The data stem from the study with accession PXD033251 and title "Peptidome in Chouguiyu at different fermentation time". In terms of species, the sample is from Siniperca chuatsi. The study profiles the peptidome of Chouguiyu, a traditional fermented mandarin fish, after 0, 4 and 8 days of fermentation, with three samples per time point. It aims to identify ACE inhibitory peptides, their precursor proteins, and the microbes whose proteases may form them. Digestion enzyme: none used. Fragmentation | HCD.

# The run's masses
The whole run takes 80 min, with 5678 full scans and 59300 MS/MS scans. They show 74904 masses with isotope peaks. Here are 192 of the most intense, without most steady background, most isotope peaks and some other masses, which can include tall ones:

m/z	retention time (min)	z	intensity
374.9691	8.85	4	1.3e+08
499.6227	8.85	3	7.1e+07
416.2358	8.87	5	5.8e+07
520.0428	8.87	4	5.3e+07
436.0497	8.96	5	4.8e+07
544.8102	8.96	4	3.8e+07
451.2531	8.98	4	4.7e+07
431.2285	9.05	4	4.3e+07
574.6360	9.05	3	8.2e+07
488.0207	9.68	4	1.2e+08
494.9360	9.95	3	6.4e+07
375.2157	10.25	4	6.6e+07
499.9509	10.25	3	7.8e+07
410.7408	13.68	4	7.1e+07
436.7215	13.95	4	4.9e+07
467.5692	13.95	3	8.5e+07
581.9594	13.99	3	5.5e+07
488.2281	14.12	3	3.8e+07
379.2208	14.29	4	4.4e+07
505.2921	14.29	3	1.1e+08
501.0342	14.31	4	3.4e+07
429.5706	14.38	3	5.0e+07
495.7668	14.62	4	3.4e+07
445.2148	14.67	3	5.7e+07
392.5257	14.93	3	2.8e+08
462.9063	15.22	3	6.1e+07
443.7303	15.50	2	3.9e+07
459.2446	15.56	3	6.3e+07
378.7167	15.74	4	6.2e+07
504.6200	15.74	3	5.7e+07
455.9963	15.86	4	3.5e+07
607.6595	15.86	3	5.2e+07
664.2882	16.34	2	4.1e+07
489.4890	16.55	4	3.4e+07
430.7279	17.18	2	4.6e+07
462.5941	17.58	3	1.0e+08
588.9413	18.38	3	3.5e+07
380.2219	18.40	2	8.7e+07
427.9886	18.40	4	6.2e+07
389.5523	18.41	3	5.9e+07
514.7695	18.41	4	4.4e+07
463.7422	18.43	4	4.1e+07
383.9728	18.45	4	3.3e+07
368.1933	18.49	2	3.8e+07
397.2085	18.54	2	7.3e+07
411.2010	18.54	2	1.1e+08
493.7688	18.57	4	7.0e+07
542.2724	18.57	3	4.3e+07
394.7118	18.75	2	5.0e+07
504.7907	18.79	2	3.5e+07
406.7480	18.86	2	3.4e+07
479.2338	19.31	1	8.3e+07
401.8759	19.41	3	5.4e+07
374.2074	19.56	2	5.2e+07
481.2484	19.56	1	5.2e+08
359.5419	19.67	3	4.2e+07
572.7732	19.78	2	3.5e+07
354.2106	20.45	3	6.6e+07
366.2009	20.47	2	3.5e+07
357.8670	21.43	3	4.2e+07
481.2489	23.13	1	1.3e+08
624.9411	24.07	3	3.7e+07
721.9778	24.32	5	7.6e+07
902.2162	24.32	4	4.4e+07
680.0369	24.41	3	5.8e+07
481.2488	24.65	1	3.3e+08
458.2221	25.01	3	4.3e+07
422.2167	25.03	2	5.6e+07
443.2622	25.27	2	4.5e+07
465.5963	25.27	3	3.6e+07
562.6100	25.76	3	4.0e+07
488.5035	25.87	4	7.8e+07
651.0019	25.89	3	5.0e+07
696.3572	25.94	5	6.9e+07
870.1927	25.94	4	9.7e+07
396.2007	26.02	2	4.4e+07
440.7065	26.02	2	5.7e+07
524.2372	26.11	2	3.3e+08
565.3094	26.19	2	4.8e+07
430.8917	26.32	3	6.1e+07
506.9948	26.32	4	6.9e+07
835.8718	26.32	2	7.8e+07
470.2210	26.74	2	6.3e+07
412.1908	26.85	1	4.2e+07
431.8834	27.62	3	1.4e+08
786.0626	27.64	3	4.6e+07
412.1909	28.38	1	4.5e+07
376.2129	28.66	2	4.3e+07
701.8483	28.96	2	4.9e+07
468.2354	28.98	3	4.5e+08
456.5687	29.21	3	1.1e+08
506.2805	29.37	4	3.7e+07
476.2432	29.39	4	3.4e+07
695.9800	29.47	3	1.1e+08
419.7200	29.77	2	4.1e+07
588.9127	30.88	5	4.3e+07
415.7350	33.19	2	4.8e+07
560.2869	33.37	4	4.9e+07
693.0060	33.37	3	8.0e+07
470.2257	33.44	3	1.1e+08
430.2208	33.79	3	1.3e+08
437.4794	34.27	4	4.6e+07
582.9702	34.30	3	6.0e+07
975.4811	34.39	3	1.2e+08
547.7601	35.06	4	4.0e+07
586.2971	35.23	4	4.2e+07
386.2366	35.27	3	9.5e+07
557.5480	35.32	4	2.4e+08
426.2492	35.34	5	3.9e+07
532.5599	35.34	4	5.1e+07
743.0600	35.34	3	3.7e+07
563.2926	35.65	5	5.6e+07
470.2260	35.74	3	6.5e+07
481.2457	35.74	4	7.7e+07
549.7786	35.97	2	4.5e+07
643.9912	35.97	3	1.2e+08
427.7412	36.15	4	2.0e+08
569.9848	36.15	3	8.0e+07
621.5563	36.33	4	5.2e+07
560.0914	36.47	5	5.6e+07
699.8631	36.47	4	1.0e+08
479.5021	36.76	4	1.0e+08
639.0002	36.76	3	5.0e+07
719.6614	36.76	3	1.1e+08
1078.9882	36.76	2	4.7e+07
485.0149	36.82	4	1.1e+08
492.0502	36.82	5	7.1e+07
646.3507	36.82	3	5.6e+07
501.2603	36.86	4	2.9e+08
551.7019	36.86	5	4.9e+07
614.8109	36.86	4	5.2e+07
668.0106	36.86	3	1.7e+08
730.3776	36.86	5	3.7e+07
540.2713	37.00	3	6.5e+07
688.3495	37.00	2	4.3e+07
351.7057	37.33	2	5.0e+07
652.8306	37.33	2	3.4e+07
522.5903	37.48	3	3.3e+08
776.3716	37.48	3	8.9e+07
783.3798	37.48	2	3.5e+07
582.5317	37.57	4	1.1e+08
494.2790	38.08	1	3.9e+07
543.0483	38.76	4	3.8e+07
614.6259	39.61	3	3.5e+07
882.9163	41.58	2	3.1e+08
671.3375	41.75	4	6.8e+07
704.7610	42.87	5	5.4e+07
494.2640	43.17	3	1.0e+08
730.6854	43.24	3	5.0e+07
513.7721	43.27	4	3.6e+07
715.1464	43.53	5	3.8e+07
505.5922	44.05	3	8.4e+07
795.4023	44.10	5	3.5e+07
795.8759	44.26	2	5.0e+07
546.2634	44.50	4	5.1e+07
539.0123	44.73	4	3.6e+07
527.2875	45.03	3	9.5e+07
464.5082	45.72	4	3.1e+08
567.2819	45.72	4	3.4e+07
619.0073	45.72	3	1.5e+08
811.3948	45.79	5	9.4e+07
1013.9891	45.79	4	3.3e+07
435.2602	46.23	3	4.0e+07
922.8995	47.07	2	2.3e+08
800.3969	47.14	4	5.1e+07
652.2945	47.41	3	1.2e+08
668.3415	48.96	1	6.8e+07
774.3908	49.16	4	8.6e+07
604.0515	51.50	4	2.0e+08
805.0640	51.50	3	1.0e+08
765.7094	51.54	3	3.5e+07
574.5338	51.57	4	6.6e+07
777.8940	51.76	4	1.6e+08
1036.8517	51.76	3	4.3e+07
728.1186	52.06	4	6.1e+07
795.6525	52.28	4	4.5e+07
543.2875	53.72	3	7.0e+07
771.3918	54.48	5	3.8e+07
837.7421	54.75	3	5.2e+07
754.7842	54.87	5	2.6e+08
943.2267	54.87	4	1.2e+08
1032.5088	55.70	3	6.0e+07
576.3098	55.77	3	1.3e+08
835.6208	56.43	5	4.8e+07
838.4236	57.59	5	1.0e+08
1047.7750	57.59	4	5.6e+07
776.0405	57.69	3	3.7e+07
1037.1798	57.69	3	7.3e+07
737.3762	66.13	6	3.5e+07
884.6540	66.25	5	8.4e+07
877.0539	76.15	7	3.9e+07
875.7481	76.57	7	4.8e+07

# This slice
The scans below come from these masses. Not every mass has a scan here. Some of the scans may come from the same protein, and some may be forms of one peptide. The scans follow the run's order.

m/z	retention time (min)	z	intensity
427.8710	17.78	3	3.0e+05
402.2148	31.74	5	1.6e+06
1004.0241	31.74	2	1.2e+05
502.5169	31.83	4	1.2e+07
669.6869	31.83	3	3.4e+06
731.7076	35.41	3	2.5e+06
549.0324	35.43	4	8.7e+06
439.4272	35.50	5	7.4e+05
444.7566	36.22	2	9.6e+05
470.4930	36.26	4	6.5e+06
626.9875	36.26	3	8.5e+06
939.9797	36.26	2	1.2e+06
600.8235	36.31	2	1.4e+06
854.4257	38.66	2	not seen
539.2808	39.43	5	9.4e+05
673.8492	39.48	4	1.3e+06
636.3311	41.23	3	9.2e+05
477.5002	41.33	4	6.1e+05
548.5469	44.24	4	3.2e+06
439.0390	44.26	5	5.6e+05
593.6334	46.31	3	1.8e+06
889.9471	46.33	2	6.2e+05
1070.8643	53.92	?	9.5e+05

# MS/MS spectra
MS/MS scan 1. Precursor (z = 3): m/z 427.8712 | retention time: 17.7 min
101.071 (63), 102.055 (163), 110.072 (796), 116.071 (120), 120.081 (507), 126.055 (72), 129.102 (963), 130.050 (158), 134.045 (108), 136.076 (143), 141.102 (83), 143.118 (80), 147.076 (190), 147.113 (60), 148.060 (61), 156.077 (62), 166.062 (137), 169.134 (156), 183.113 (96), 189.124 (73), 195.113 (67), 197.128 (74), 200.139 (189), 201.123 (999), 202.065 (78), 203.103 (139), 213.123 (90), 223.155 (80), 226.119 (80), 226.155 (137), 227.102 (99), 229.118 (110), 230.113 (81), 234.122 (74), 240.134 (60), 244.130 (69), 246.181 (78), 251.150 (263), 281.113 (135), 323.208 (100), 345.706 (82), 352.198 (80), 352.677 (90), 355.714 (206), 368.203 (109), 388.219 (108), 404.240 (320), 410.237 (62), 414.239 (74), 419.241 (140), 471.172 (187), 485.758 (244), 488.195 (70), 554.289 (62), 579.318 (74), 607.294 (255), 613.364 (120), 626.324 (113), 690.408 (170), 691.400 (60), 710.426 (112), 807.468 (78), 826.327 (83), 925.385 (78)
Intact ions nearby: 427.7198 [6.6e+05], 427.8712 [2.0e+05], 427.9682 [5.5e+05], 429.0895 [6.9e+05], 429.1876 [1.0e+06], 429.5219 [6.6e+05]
Call: IDKVDEERYD
Estimated probability: 0.65
Protein: Troponin I (B9VJM2, Siniperca chuatsi), if the peptide is right
Peaks accounted for: 102.055 imm E; 134.045 y1; 136.076 imm Y; 201.123 a2; 229.118 b2; 554.289 b5-NH3; 826.327 y6; 925.385 y7

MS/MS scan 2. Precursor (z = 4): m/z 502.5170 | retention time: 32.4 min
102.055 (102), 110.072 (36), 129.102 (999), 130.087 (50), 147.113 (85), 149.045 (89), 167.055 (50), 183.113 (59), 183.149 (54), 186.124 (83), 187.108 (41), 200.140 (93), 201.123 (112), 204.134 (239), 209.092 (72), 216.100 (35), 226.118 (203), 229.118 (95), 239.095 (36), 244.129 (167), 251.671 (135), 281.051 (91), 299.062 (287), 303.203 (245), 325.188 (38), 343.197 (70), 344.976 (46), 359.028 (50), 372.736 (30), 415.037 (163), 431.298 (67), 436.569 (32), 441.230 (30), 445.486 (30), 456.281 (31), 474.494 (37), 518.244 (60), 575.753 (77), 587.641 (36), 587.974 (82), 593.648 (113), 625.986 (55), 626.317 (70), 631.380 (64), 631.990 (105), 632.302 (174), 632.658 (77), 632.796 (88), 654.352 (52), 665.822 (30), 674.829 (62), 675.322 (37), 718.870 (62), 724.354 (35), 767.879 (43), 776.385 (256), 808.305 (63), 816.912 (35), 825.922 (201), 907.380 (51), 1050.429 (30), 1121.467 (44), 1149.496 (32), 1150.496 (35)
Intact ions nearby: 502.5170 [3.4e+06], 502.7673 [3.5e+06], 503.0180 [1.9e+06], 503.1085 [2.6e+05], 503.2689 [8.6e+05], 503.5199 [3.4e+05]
Call: IDKVDEERYDLEAKVGK
Estimated probability: 0.99
Protein: Troponin I (B9VJM2, Siniperca chuatsi)
Peaks accounted for: 102.055 imm E; 129.102 y1-H2O; 130.087 y1-NH3; 147.113 y1; 186.124 y2-H2O; 187.108 y2-NH3; 201.123 a2; 204.134 y2; 229.118 b2; 251.671 y5^2+; 303.203 y3; 343.197 int DKV; 372.736 y7^2+; 431.298 y4; 436.569 y11^3+; 445.486 y15^4+; 456.281 b4; 593.648 y15^3+; 631.380 y6; 631.990 y16^3+; 632.302 b10^2+; 654.352 y11^2+; 718.870 y12^2+; 767.879 y13-NH3^2+; 776.385 y13^2+; 816.912 y14-H2O^2+; 825.922 y14^2+

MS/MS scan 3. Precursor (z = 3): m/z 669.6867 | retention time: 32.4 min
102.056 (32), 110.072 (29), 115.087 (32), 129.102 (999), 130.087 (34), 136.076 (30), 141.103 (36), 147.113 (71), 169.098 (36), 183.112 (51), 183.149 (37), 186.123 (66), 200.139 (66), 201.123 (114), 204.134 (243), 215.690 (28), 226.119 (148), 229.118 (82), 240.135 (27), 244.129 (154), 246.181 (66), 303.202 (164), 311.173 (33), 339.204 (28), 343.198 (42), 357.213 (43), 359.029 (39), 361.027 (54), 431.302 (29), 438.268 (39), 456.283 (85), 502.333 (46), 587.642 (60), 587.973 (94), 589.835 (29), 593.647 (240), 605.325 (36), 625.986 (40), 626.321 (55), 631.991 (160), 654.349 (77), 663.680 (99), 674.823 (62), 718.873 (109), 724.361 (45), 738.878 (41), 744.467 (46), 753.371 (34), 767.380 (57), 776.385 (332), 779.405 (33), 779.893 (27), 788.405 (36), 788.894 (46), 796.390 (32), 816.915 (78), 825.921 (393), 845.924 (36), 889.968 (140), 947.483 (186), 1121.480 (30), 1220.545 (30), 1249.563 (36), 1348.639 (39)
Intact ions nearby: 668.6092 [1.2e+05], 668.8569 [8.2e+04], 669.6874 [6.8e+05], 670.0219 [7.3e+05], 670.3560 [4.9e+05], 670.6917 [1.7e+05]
The same neutral mass as scan 2, in a different charge state and at about the same time. Shared peaks include scan 2's y3, y4, y11^2+, y12^2+, y13^2+, y14^2+, y15^3+ and y16^3+.
Call: IDKVDEERYDLEAKVGK
Estimated probability: 0.99
Protein: Troponin I (B9VJM2, Siniperca chuatsi)
Peaks accounted for: 102.056 imm E; 129.102 y1-H2O; 130.087 y1-NH3; 136.076 imm Y; 147.113 y1; 186.123 y2-H2O; 200.139 int AK; 201.123 a2; 204.134 y2; 229.118 b2; 244.129 int DK; 303.202 y3; 339.204 b3-H2O; 343.198 int DKV; 357.213 b3; 431.302 y4; 438.268 b4-H2O; 456.283 b4; 502.333 y5; 589.835 y10^2+; 593.647 y15^3+; 631.991 y16^3+; 654.349 y11^2+; 663.680 p-H2O^3+; 718.873 y12^2+; 744.467 y7; 767.380 y13-H2O^2+; 776.385 y13^2+; 816.915 y14-H2O^2+; 825.921 y14^2+; 889.968 y15^2+; 947.483 y16^2+

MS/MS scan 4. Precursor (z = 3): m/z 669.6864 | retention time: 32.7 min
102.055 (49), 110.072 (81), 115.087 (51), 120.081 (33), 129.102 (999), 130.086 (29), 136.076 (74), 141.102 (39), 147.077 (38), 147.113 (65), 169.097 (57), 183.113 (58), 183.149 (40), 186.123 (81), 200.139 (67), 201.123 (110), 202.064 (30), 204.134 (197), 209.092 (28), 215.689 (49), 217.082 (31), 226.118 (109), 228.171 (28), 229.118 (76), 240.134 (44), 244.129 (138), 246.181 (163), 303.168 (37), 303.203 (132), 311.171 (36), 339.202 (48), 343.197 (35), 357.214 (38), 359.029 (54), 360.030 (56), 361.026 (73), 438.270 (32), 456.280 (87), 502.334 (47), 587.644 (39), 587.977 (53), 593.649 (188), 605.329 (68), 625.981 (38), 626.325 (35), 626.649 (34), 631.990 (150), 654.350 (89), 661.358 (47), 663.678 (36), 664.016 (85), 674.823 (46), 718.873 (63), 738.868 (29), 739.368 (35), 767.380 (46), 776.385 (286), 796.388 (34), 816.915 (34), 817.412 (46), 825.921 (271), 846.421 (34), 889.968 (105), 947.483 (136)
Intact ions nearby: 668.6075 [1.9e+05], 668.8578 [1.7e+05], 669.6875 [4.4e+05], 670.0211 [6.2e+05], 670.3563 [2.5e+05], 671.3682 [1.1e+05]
The same precursor as scan 3 and at about the same time. The peaks in common include scan 3's y11^2+, y12^2+, y13^2+, y14^2+, y15^2+, y15^3+, y16^2+ and y16^3+.
Call: IDKVDEERYDLEAKVGK
Estimated probability: 0.99
Protein: Troponin I (B9VJM2, Siniperca chuatsi)
Peaks accounted for: 102.055 imm E; 129.102 y1-H2O; 130.086 y1-NH3; 136.076 imm Y; 147.113 y1; 186.123 y2-H2O; 201.123 a2; 204.134 y2; 229.118 b2; 303.203 y3; 339.202 b3-H2O; 343.197 int DKV; 357.214 b3; 438.270 b4-H2O; 456.280 b4; 502.334 y5; 593.649 y15^3+; 631.990 y16^3+; 654.350 y11^2+; 663.678 p-H2O^3+; 664.016 p-NH3^3+; 718.873 y12^2+; 767.380 y13-H2O^2+; 776.385 y13^2+; 816.915 y14-H2O^2+; 817.412 y14-NH3^2+; 825.921 y14^2+; 889.968 y15^2+; 947.483 y16^2+

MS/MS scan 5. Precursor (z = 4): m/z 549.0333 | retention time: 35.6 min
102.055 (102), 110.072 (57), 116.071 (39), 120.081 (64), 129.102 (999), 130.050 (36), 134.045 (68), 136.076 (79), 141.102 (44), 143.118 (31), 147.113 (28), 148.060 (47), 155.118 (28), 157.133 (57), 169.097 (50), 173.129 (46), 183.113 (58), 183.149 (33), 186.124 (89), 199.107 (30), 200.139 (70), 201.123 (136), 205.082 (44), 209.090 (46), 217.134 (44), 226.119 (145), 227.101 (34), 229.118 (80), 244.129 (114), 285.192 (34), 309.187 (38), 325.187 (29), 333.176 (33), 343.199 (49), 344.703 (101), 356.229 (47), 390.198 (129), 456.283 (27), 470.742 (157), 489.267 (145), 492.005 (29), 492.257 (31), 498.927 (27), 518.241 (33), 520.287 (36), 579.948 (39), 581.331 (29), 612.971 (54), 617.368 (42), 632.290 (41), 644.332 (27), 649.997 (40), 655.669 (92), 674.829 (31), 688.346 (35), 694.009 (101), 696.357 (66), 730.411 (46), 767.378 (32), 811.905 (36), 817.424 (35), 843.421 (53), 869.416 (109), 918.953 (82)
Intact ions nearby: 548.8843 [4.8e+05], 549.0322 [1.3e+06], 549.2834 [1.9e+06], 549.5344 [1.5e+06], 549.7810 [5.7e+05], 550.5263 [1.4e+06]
Compared with scan 2, this peptide measures about 186.07 Da heavier. The peaks in common include scan 2's b2 and b4. Moved by the same mass, divided by the ion's charge: scan 2's y1 to 333.176 (y3 here), y2 to 390.198 (y4 here), y3 to 489.267 (y5 here), y5^2+ to 344.703 (y7^2+ here), y12^2+ to 811.905 (y14^2+ here).
Call: IDKVDEERYDLEAKVGKAD
Estimated probability: 0.99
Protein: Troponin I (B9VJM2, Siniperca chuatsi)
Peaks accounted for: 102.055 imm E; 134.045 y1; 136.076 imm Y; 201.123 a2; 205.082 y2; 229.118 b2; 285.192 int KVG; 309.187 y6^2+; 333.176 y3; 343.199 int DKV; 344.703 y7^2+; 356.229 int AKVG; 390.198 y4; 456.283 b4; 489.267 y5; 492.005 y17^4+; 492.257 y17^4+ 13C; 579.948 y15^3+; 612.971 y16^3+; 655.669 y17^3+; 694.009 y18^3+; 811.905 y14^2+; 869.416 y15^2+; 918.953 y16^2+

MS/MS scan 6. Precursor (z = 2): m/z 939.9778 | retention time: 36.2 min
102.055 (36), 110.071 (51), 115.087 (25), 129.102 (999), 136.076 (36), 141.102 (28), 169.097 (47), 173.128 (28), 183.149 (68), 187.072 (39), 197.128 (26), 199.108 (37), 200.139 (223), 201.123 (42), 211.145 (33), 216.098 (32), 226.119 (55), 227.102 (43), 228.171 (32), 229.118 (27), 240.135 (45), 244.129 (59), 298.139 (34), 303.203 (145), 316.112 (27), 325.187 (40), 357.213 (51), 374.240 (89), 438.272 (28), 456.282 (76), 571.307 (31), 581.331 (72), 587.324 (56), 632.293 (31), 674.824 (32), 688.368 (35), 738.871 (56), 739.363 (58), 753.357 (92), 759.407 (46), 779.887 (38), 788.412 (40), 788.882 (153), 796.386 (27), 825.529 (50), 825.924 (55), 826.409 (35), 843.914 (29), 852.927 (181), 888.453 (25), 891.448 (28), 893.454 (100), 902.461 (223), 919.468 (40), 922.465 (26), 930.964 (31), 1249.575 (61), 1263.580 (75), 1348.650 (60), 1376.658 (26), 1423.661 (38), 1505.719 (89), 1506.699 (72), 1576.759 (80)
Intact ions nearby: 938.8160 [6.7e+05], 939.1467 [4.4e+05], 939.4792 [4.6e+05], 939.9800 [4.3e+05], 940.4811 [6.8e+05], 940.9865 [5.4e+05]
Against scan 4, this peptide measures about 128.10 Da lighter. Recurring here: scan 4's b2, b3 and b4. Shifted by that mass, divided by the ion's charge: scan 4's y5 to 374.240 (y4 here), y15^2+ to 825.924 (y14^2+ here).
Call: IDKVDEERYDLEAKVG
Estimated probability: 0.99
Protein: Troponin I (B9VJM2, Siniperca chuatsi)
Peaks accounted for: 102.055 imm E; 136.076 imm Y; 201.123 a2; 229.118 b2; 303.203 y3; 357.213 b3; 374.240 y4; 438.272 b4-H2O; 456.282 b4; 571.307 b5; 632.293 b10^2+; 753.357 b12^2+; 779.887 b13-H2O^2+; 788.882 b13^2+; 825.924 y14^2+; 843.914 b14-H2O^2+; 852.927 b14^2+; 893.454 b15-H2O^2+; 902.461 b15^2+; 930.964 p-H2O^2+; 1263.580 b10; 1376.658 b11; 1423.661 y12; 1505.719 b12; 1576.759 b13

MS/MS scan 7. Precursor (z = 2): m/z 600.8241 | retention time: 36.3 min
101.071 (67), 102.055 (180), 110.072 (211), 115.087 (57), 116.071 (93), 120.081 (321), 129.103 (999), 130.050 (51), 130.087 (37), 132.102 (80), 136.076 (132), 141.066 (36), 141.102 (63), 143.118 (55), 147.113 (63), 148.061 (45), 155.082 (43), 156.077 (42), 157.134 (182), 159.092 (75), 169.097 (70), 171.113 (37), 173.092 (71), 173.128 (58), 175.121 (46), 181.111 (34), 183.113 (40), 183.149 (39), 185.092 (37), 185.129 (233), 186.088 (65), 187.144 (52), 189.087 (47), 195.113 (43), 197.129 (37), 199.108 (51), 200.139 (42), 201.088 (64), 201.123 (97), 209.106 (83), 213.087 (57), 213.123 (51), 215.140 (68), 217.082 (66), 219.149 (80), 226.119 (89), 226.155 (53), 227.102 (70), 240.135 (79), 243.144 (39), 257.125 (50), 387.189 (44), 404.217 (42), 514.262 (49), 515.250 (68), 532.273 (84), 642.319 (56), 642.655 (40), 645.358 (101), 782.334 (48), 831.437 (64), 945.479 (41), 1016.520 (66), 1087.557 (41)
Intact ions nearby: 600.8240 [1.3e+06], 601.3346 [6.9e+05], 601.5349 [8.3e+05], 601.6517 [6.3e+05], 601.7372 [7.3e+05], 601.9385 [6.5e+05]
Call: IAANWIQQEK
Estimated probability: 0.99
Protein: Troponin I (B9VJM2, Siniperca chuatsi)
Peaks accounted for: 101.071 imm Q; 102.055 imm E; 129.103 y1-H2O; 130.087 y1-NH3; 147.113 y1; 157.134 a2; 159.092 imm W; 185.129 b2; 257.125 int AAN; 387.189 y3-NH3; 404.217 y3; 514.262 y4-H2O; 515.250 y4-NH3; 532.273 y4; 645.358 y5; 831.437 y6; 945.479 y7; 1016.520 y8; 1087.557 y9

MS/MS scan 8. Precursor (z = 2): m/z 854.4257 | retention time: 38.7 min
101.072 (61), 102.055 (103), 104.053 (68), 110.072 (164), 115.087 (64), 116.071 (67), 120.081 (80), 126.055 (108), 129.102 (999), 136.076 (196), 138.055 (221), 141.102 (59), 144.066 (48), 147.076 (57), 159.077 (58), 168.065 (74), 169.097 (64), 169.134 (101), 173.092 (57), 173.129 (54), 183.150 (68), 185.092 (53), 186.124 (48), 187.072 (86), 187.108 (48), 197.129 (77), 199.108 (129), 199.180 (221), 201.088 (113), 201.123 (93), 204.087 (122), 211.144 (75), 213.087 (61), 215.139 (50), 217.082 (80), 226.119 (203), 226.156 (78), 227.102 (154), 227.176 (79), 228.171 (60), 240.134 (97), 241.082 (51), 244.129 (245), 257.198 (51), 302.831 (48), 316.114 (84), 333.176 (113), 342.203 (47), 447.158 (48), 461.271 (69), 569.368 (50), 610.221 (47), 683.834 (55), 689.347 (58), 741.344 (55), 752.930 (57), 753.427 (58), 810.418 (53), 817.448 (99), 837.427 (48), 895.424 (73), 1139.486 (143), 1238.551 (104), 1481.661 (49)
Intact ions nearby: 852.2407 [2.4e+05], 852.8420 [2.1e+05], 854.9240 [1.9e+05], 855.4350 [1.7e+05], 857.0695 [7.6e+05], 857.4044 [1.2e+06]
Call: LIDKVDEERYDLEA
Estimated probability: 0.90
Protein: Troponin I (B9VJM2, Siniperca chuatsi)
Peaks accounted for: 102.055 imm E; 136.076 imm Y; 199.180 a2; 201.088 y2-H2O; 227.176 b2; 342.203 b3; 569.368 b5; 683.834 y11^2+; 741.344 y12^2+; 895.424 y7; 1139.486 y9; 1238.551 y10; 1481.661 y12

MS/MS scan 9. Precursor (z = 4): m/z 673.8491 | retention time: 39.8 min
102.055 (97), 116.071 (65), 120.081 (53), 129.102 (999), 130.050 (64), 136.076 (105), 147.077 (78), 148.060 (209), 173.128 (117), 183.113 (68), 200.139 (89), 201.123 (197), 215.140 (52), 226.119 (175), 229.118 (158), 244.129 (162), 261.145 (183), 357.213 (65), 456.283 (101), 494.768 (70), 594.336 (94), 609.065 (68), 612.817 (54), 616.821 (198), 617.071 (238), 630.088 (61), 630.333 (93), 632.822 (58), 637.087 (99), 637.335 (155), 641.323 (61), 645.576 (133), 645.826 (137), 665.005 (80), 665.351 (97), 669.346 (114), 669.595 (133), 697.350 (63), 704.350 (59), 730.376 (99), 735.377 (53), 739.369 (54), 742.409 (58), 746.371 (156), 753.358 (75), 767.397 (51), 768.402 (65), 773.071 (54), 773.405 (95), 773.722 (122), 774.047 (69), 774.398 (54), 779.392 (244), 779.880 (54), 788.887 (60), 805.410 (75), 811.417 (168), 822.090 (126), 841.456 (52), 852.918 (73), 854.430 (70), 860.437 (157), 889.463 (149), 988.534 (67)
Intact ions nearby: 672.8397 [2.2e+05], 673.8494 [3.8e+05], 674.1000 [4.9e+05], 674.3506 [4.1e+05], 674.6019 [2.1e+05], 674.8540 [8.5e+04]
Against scan 5, the neutral mass is about 499.26 Da heavier. Shared peaks include scan 5's b2 and b4. Shifted by that mass, divided by the ion's charge: that scan's y2 to 704.350 (y6 here), y4 to 889.463 (y8 here), y5 to 988.534 (y9 here), y7^2+ to 594.336 (y11^2+ here), y15^3+ to 746.371 (y19^3+ here).
Call: IDKVDEERYDLEAKVGKADKEIE
Estimated probability: 0.99
Protein: Troponin I (B9VJM2, Siniperca chuatsi)
Peaks accounted for: 102.055 imm E; 130.050 y1-H2O; 136.076 imm Y; 148.060 y1; 200.139 int AK; 201.123 a2; 229.118 b2; 244.129 int DK; 261.145 y2; 357.213 b3; 456.283 b4; 494.768 y9^2+; 594.336 y11^2+; 616.821 y21^4+; 617.071 y21^4+ 13C; 645.576 y22^4+; 645.826 y22^4+ 13C; 665.005 y17^3+; 669.346 p-H2O^4+; 669.595 p-NH3^4+; 704.350 y6; 746.371 y19^3+; 753.358 b12^2+; 768.402 b20^3+; 779.392 y20^3+; 779.880 b13-H2O^2+; 788.887 b13^2+; 811.417 b21^3+; 822.090 y21^3+; 852.918 b14^2+; 854.430 y15^2+; 860.437 y22^3+; 889.463 y8; 988.534 y9

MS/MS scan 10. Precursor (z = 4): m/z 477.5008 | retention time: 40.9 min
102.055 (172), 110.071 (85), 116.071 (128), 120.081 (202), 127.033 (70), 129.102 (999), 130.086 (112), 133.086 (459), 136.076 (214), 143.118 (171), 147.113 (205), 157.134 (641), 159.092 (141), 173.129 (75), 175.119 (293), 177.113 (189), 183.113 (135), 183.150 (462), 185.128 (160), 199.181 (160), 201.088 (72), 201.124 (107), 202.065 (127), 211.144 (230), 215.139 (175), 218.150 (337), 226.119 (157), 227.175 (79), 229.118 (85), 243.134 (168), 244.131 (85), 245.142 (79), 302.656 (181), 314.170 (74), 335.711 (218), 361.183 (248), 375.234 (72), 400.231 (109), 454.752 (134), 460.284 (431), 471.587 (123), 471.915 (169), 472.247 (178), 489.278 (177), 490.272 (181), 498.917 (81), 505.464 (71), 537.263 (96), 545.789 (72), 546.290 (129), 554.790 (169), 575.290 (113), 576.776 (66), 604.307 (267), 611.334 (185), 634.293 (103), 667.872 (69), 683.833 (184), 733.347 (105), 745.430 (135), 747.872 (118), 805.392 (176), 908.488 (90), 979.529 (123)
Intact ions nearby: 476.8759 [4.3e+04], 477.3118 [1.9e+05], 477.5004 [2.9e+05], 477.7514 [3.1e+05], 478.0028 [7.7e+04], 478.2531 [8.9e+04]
Call: ALIDKVDEERYDLEAK
Estimated probability: 0.99
Protein: Troponin I (B9VJM2, Siniperca chuatsi)
Peaks accounted for: 102.055 imm E; 129.102 y1-H2O; 130.086 y1-NH3; 136.076 imm Y; 147.113 y1; 157.134 a2; 185.128 b2; 201.124 y2-NH3; 218.150 y2; 314.170 int LEA; 460.284 y4; 498.917 y12^3+; 537.263 y13^3+; 576.776 y9^2+; 634.293 y10^2+; 683.833 y11^2+; 747.872 y12^2+; 805.392 y13^2+

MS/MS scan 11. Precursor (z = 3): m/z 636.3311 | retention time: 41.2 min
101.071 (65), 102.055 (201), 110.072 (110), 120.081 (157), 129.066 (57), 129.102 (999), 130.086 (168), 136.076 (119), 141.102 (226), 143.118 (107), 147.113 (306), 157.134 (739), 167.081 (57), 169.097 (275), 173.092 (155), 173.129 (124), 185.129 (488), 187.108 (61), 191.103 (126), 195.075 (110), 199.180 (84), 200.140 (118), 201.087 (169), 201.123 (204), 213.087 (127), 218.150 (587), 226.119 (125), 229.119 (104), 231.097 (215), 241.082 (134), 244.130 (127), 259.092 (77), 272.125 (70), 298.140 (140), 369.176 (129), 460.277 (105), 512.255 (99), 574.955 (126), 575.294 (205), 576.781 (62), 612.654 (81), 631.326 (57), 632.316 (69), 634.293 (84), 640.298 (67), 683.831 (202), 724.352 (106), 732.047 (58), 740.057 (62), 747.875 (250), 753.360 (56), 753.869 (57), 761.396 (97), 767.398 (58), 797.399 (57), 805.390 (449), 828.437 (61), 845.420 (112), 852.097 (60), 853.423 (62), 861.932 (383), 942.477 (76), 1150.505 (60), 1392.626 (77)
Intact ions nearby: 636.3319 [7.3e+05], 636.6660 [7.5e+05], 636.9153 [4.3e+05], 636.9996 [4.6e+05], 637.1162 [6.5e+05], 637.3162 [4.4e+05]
The same neutral mass as scan 10, in a different charge state and at about the same time. Recurring here: that scan's y1, y2, y4, y9^2+, y10^2+, y11^2+, y12^2+ and y13^2+.
Call: ALIDKVDEERYDLEAK
Estimated probability: 0.99
Protein: Troponin I (B9VJM2, Siniperca chuatsi)
Peaks accounted for: 102.055 imm E; 129.102 y1-H2O; 130.086 y1-NH3; 136.076 imm Y; 147.113 y1; 157.134 a2; 173.092 int EA-CO; 185.129 b2; 200.140 y2-H2O; 201.087 int EA; 201.123 y2-NH3; 218.150 y2; 229.119 int ID; 231.097 int EE-CO; 241.082 int EE-H2O; 244.130 int DK; 259.092 int EE; 460.277 y4; 512.255 y8^2+; 574.955 y14^3+; 575.294 y14^3+ 13C; 576.781 y9^2+; 612.654 y15^3+; 634.293 y10^2+; 683.831 y11^2+; 724.352 b12^2+; 747.875 y12^2+; 805.390 y13^2+; 845.420 b14^2+; 853.423 y14-NH3^2+; 861.932 y14^2+

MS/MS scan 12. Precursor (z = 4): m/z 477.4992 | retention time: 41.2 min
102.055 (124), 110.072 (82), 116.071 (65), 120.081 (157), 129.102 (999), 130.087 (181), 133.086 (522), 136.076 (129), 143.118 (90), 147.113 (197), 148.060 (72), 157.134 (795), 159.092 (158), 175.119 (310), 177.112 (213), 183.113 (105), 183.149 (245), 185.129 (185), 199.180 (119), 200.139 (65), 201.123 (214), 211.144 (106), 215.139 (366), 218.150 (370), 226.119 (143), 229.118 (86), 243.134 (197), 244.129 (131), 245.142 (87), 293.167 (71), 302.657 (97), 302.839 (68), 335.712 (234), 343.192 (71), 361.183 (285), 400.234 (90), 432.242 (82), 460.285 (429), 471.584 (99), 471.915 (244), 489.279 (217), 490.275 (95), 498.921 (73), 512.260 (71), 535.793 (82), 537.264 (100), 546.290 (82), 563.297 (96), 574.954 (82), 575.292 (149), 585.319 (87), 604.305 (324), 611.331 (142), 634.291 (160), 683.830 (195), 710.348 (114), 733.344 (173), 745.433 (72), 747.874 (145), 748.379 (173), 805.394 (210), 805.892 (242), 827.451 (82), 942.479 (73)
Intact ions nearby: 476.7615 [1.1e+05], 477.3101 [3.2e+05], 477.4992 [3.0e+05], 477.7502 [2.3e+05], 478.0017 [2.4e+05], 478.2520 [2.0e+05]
The same neutral mass as scan 11, in a different charge state and at about the same time. The peaks in common include scan 11's y2, y4, y8^2+, y10^2+, y11^2+, y12^2+, y13^2+ and y14^3+.
Call: ALIDKVDEERYDLEAK
Estimated probability: 0.99
Protein: Troponin I (B9VJM2, Siniperca chuatsi)
Peaks accounted for: 102.055 imm E; 129.102 y1-H2O; 130.087 y1-NH3; 136.076 imm Y; 147.113 y1; 157.134 a2; 185.129 b2; 200.139 y2-H2O; 201.123 y2-NH3; 218.150 y2; 460.285 y4; 498.921 y12^3+; 512.260 y8^2+; 537.264 y13^3+; 574.954 y14^3+; 575.292 y14^3+ 13C; 585.319 b10^2+; 634.291 y10^2+; 683.830 y11^2+; 747.874 y12^2+; 748.379 y12^2+ 13C; 805.394 y13^2+; 805.892 y13^2+ 13C

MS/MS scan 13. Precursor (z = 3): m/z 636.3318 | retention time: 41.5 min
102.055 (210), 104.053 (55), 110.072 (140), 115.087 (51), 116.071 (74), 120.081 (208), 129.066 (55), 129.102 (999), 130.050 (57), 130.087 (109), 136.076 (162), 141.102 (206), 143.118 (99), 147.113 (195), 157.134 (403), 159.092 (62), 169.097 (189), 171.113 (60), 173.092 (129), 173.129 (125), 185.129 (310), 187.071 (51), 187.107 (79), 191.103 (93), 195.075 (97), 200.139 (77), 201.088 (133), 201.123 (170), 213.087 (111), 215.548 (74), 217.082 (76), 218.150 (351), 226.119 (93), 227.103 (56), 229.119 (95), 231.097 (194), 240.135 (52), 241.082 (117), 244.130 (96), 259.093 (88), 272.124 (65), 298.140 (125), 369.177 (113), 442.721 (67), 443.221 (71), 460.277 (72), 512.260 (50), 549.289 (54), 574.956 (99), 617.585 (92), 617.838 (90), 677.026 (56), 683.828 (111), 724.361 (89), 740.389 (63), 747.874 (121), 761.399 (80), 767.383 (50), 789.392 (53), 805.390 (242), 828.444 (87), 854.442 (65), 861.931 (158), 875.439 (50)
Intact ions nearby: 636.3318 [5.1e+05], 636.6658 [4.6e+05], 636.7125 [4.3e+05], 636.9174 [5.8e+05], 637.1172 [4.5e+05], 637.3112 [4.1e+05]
The same neutral mass as scan 10, at another charge. The peaks in common include that scan's b2, y1, y2, y4, y11^2+, y12^2+ and y13^2+.
Call: ALIDKVDEERYDLEAK
Estimated probability: 0.99
Protein: Troponin I (B9VJM2, Siniperca chuatsi)
Peaks accounted for: 102.055 imm E; 129.102 y1-H2O; 130.087 y1-NH3; 136.076 imm Y; 147.113 y1; 157.134 a2; 185.129 b2; 200.139 y2-H2O; 201.123 y2-NH3; 218.150 y2; 460.277 y4; 512.260 y8^2+; 574.956 y14^3+; 683.828 y11^2+; 724.361 b12^2+; 747.874 y12^2+; 805.390 y13^2+; 861.931 y14^2+

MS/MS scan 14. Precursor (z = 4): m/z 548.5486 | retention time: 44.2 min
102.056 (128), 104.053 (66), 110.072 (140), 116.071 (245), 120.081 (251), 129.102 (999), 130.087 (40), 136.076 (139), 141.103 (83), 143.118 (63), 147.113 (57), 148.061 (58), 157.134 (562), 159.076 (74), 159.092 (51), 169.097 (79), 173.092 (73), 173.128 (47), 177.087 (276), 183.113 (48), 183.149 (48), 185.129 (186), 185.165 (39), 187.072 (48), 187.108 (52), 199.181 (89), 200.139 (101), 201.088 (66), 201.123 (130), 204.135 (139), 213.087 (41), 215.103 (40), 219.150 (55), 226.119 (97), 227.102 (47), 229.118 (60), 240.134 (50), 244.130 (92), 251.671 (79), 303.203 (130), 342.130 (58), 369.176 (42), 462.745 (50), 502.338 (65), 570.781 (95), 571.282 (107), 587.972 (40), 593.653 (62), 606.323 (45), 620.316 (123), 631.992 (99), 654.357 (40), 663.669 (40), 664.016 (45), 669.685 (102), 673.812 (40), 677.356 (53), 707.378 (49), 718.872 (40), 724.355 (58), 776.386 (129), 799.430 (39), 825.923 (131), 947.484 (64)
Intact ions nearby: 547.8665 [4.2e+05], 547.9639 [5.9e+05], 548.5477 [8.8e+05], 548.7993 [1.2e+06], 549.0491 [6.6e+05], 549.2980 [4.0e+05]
Compared with scan 2, this peptide measures about 184.13 Da heavier. Shared peaks include that scan's y3, y5^2+, y11^2+, y12^2+, y13^2+, y14^2+, y15^3+ and y16^3+. Moved by the same mass, divided by the ion's charge: that scan's b10^2+ to 724.355 (b12^2+ here).
Call: ALIDKVDEERYDLEAKVGK
Estimated probability: 0.99
Protein: Troponin I (B9VJM2, Siniperca chuatsi)
Peaks accounted for: 102.056 imm E; 129.102 y1-H2O; 130.087 y1-NH3; 136.076 imm Y; 147.113 y1; 157.134 a2; 185.129 b2; 187.108 y2-NH3; 204.135 y2; 251.671 y5^2+; 303.203 y3; 502.338 y5; 593.653 y15^3+; 631.992 y16^3+; 654.357 y11^2+; 669.685 y17^3+; 707.378 y18^3+; 718.872 y12^2+; 724.355 b12^2+; 776.386 y13^2+; 825.923 y14^2+; 947.484 y16^2+

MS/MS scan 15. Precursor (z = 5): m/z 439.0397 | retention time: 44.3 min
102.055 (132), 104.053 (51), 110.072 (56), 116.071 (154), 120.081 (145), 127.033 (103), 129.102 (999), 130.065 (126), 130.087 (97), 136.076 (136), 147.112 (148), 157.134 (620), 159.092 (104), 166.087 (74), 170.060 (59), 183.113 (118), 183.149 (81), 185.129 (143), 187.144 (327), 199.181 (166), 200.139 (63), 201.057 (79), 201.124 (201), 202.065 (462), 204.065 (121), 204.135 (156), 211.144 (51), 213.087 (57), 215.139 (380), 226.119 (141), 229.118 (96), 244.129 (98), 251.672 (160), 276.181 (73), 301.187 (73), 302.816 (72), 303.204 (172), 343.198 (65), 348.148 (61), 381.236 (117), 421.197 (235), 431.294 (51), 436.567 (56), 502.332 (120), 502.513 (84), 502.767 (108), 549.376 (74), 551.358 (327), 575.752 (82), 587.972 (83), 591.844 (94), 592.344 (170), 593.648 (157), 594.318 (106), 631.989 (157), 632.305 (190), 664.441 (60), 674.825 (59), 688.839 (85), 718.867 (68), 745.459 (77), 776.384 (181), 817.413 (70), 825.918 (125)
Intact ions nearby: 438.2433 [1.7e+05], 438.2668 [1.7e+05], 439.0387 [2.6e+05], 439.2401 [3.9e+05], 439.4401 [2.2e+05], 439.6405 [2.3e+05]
The same neutral mass as scan 14, in a different charge state and at about the same time. Shared peaks include that scan's y3, y5, y5^2+, y12^2+, y13^2+, y14^2+, y15^3+ and y16^3+.
Call: ALIDKVDEERYDLEAKVGK
Estimated probability: 0.99
Protein: Troponin I (B9VJM2, Siniperca chuatsi)
Peaks accounted for: 102.055 imm E; 129.102 y1-H2O; 130.087 y1-NH3; 136.076 imm Y; 147.112 y1; 157.134 a2; 185.129 b2; 204.135 y2; 251.672 y5^2+; 303.204 y3; 343.198 int DKV; 431.294 y4; 436.567 y11^3+; 502.332 y5; 502.767 y9-H2O^2+; 593.648 y15^3+; 631.989 y16^3+; 718.867 y12^2+; 776.384 y13^2+; 817.413 y14-NH3^2+; 825.918 y14^2+

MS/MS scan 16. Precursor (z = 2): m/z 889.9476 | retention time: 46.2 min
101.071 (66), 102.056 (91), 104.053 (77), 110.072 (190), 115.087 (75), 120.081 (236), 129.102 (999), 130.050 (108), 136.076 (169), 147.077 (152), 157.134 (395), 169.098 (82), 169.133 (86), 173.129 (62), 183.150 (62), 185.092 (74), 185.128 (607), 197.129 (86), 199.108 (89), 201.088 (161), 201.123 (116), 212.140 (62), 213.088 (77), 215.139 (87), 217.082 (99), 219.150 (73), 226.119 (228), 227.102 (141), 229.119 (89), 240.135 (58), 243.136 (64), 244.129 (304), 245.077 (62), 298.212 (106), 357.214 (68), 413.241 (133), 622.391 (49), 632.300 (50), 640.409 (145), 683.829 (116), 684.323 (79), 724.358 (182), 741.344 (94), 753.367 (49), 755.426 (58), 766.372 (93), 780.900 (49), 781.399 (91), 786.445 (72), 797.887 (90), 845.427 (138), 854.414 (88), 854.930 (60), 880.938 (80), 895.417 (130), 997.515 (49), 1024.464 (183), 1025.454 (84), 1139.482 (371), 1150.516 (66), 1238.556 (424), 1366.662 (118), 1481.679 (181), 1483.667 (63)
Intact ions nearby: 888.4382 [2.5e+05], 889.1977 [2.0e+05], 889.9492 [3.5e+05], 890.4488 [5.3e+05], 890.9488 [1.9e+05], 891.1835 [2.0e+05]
Relative to scan 8, the neutral mass is about 71.04 Da heavier. The peaks in common include scan 8's y7, y9, y10, y11^2+, y12 and y12^2+. Shifted by that mass: that scan's b2 to 298.212 (b3 here), b3 to 413.241 (b4 here), b5 to 640.409 (b6 here).
Call: ALIDKVDEERYDLEA
Estimated probability: 0.99
Protein: Troponin I (B9VJM2, Siniperca chuatsi)
Peaks accounted for: 102.056 imm E; 136.076 imm Y; 157.134 a2; 185.128 b2; 201.088 y2-H2O; 201.123 int ID-CO; 215.139 int LE-CO; 217.082 int DE-CO; 229.119 int ID; 243.136 int LE; 244.129 int DK; 245.077 int DE; 298.212 b3; 357.214 int IDK; 413.241 b4; 622.391 b6-H2O; 640.409 b6; 683.829 y11^2+; 724.358 b12^2+; 741.344 y12^2+; 755.426 b7; 766.372 y6; 780.900 b13^2+; 781.399 b13^2+ 13C; 797.887 y13^2+; 845.427 b14^2+; 854.414 y14^2+; 880.938 p-H2O^2+; 895.417 y7; 1024.464 y8; 1139.482 y9; 1238.556 y10; 1366.662 y11; 1481.679 y12

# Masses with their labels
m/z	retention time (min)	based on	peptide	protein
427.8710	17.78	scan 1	IDKVDEERYD (uncertain)	Troponin I (B9VJM2), if the peptide is right
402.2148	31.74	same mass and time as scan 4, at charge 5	IDKVDEERYDLEAKVGK	Troponin I (B9VJM2)
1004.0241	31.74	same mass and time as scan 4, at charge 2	IDKVDEERYDLEAKVGK	Troponin I (B9VJM2)
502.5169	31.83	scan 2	IDKVDEERYDLEAKVGK	Troponin I (B9VJM2)
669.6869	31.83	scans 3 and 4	IDKVDEERYDLEAKVGK	Troponin I (B9VJM2)
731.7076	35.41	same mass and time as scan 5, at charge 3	IDKVDEERYDLEAKVGKAD	Troponin I (B9VJM2)
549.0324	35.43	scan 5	IDKVDEERYDLEAKVGKAD	Troponin I (B9VJM2)
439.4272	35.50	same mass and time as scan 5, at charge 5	IDKVDEERYDLEAKVGKAD	Troponin I (B9VJM2)
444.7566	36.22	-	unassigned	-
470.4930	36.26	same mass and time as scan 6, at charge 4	IDKVDEERYDLEAKVG	Troponin I (B9VJM2)
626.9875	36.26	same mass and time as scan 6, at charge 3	IDKVDEERYDLEAKVG	Troponin I (B9VJM2)
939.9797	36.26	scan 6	IDKVDEERYDLEAKVG	Troponin I (B9VJM2)
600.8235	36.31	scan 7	IAANWIQQEK	Troponin I (B9VJM2)
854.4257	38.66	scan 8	LIDKVDEERYDLEA	Troponin I (B9VJM2)
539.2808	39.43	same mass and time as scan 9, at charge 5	IDKVDEERYDLEAKVGKADKEIE	Troponin I (B9VJM2)
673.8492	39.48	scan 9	IDKVDEERYDLEAKVGKADKEIE	Troponin I (B9VJM2)
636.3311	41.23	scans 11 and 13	ALIDKVDEERYDLEAK	Troponin I (B9VJM2)
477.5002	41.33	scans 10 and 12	ALIDKVDEERYDLEAK	Troponin I (B9VJM2)
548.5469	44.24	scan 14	ALIDKVDEERYDLEAKVGK	Troponin I (B9VJM2)
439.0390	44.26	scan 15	ALIDKVDEERYDLEAKVGK	Troponin I (B9VJM2)
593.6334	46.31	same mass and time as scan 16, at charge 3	ALIDKVDEERYDLEA	Troponin I (B9VJM2)
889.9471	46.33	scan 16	ALIDKVDEERYDLEA	Troponin I (B9VJM2)
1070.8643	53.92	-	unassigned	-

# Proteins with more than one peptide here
- Scans 2, 3, 4, 5, 6, 7, 8, 9, 10, 11, 12, 13, 14, 15 and 16: 9 peptides of Troponin I (B9VJM2, Siniperca chuatsi). These scans cover residues 21-30 and 66-90 of its 171 residues. Scan 1 may belong here too.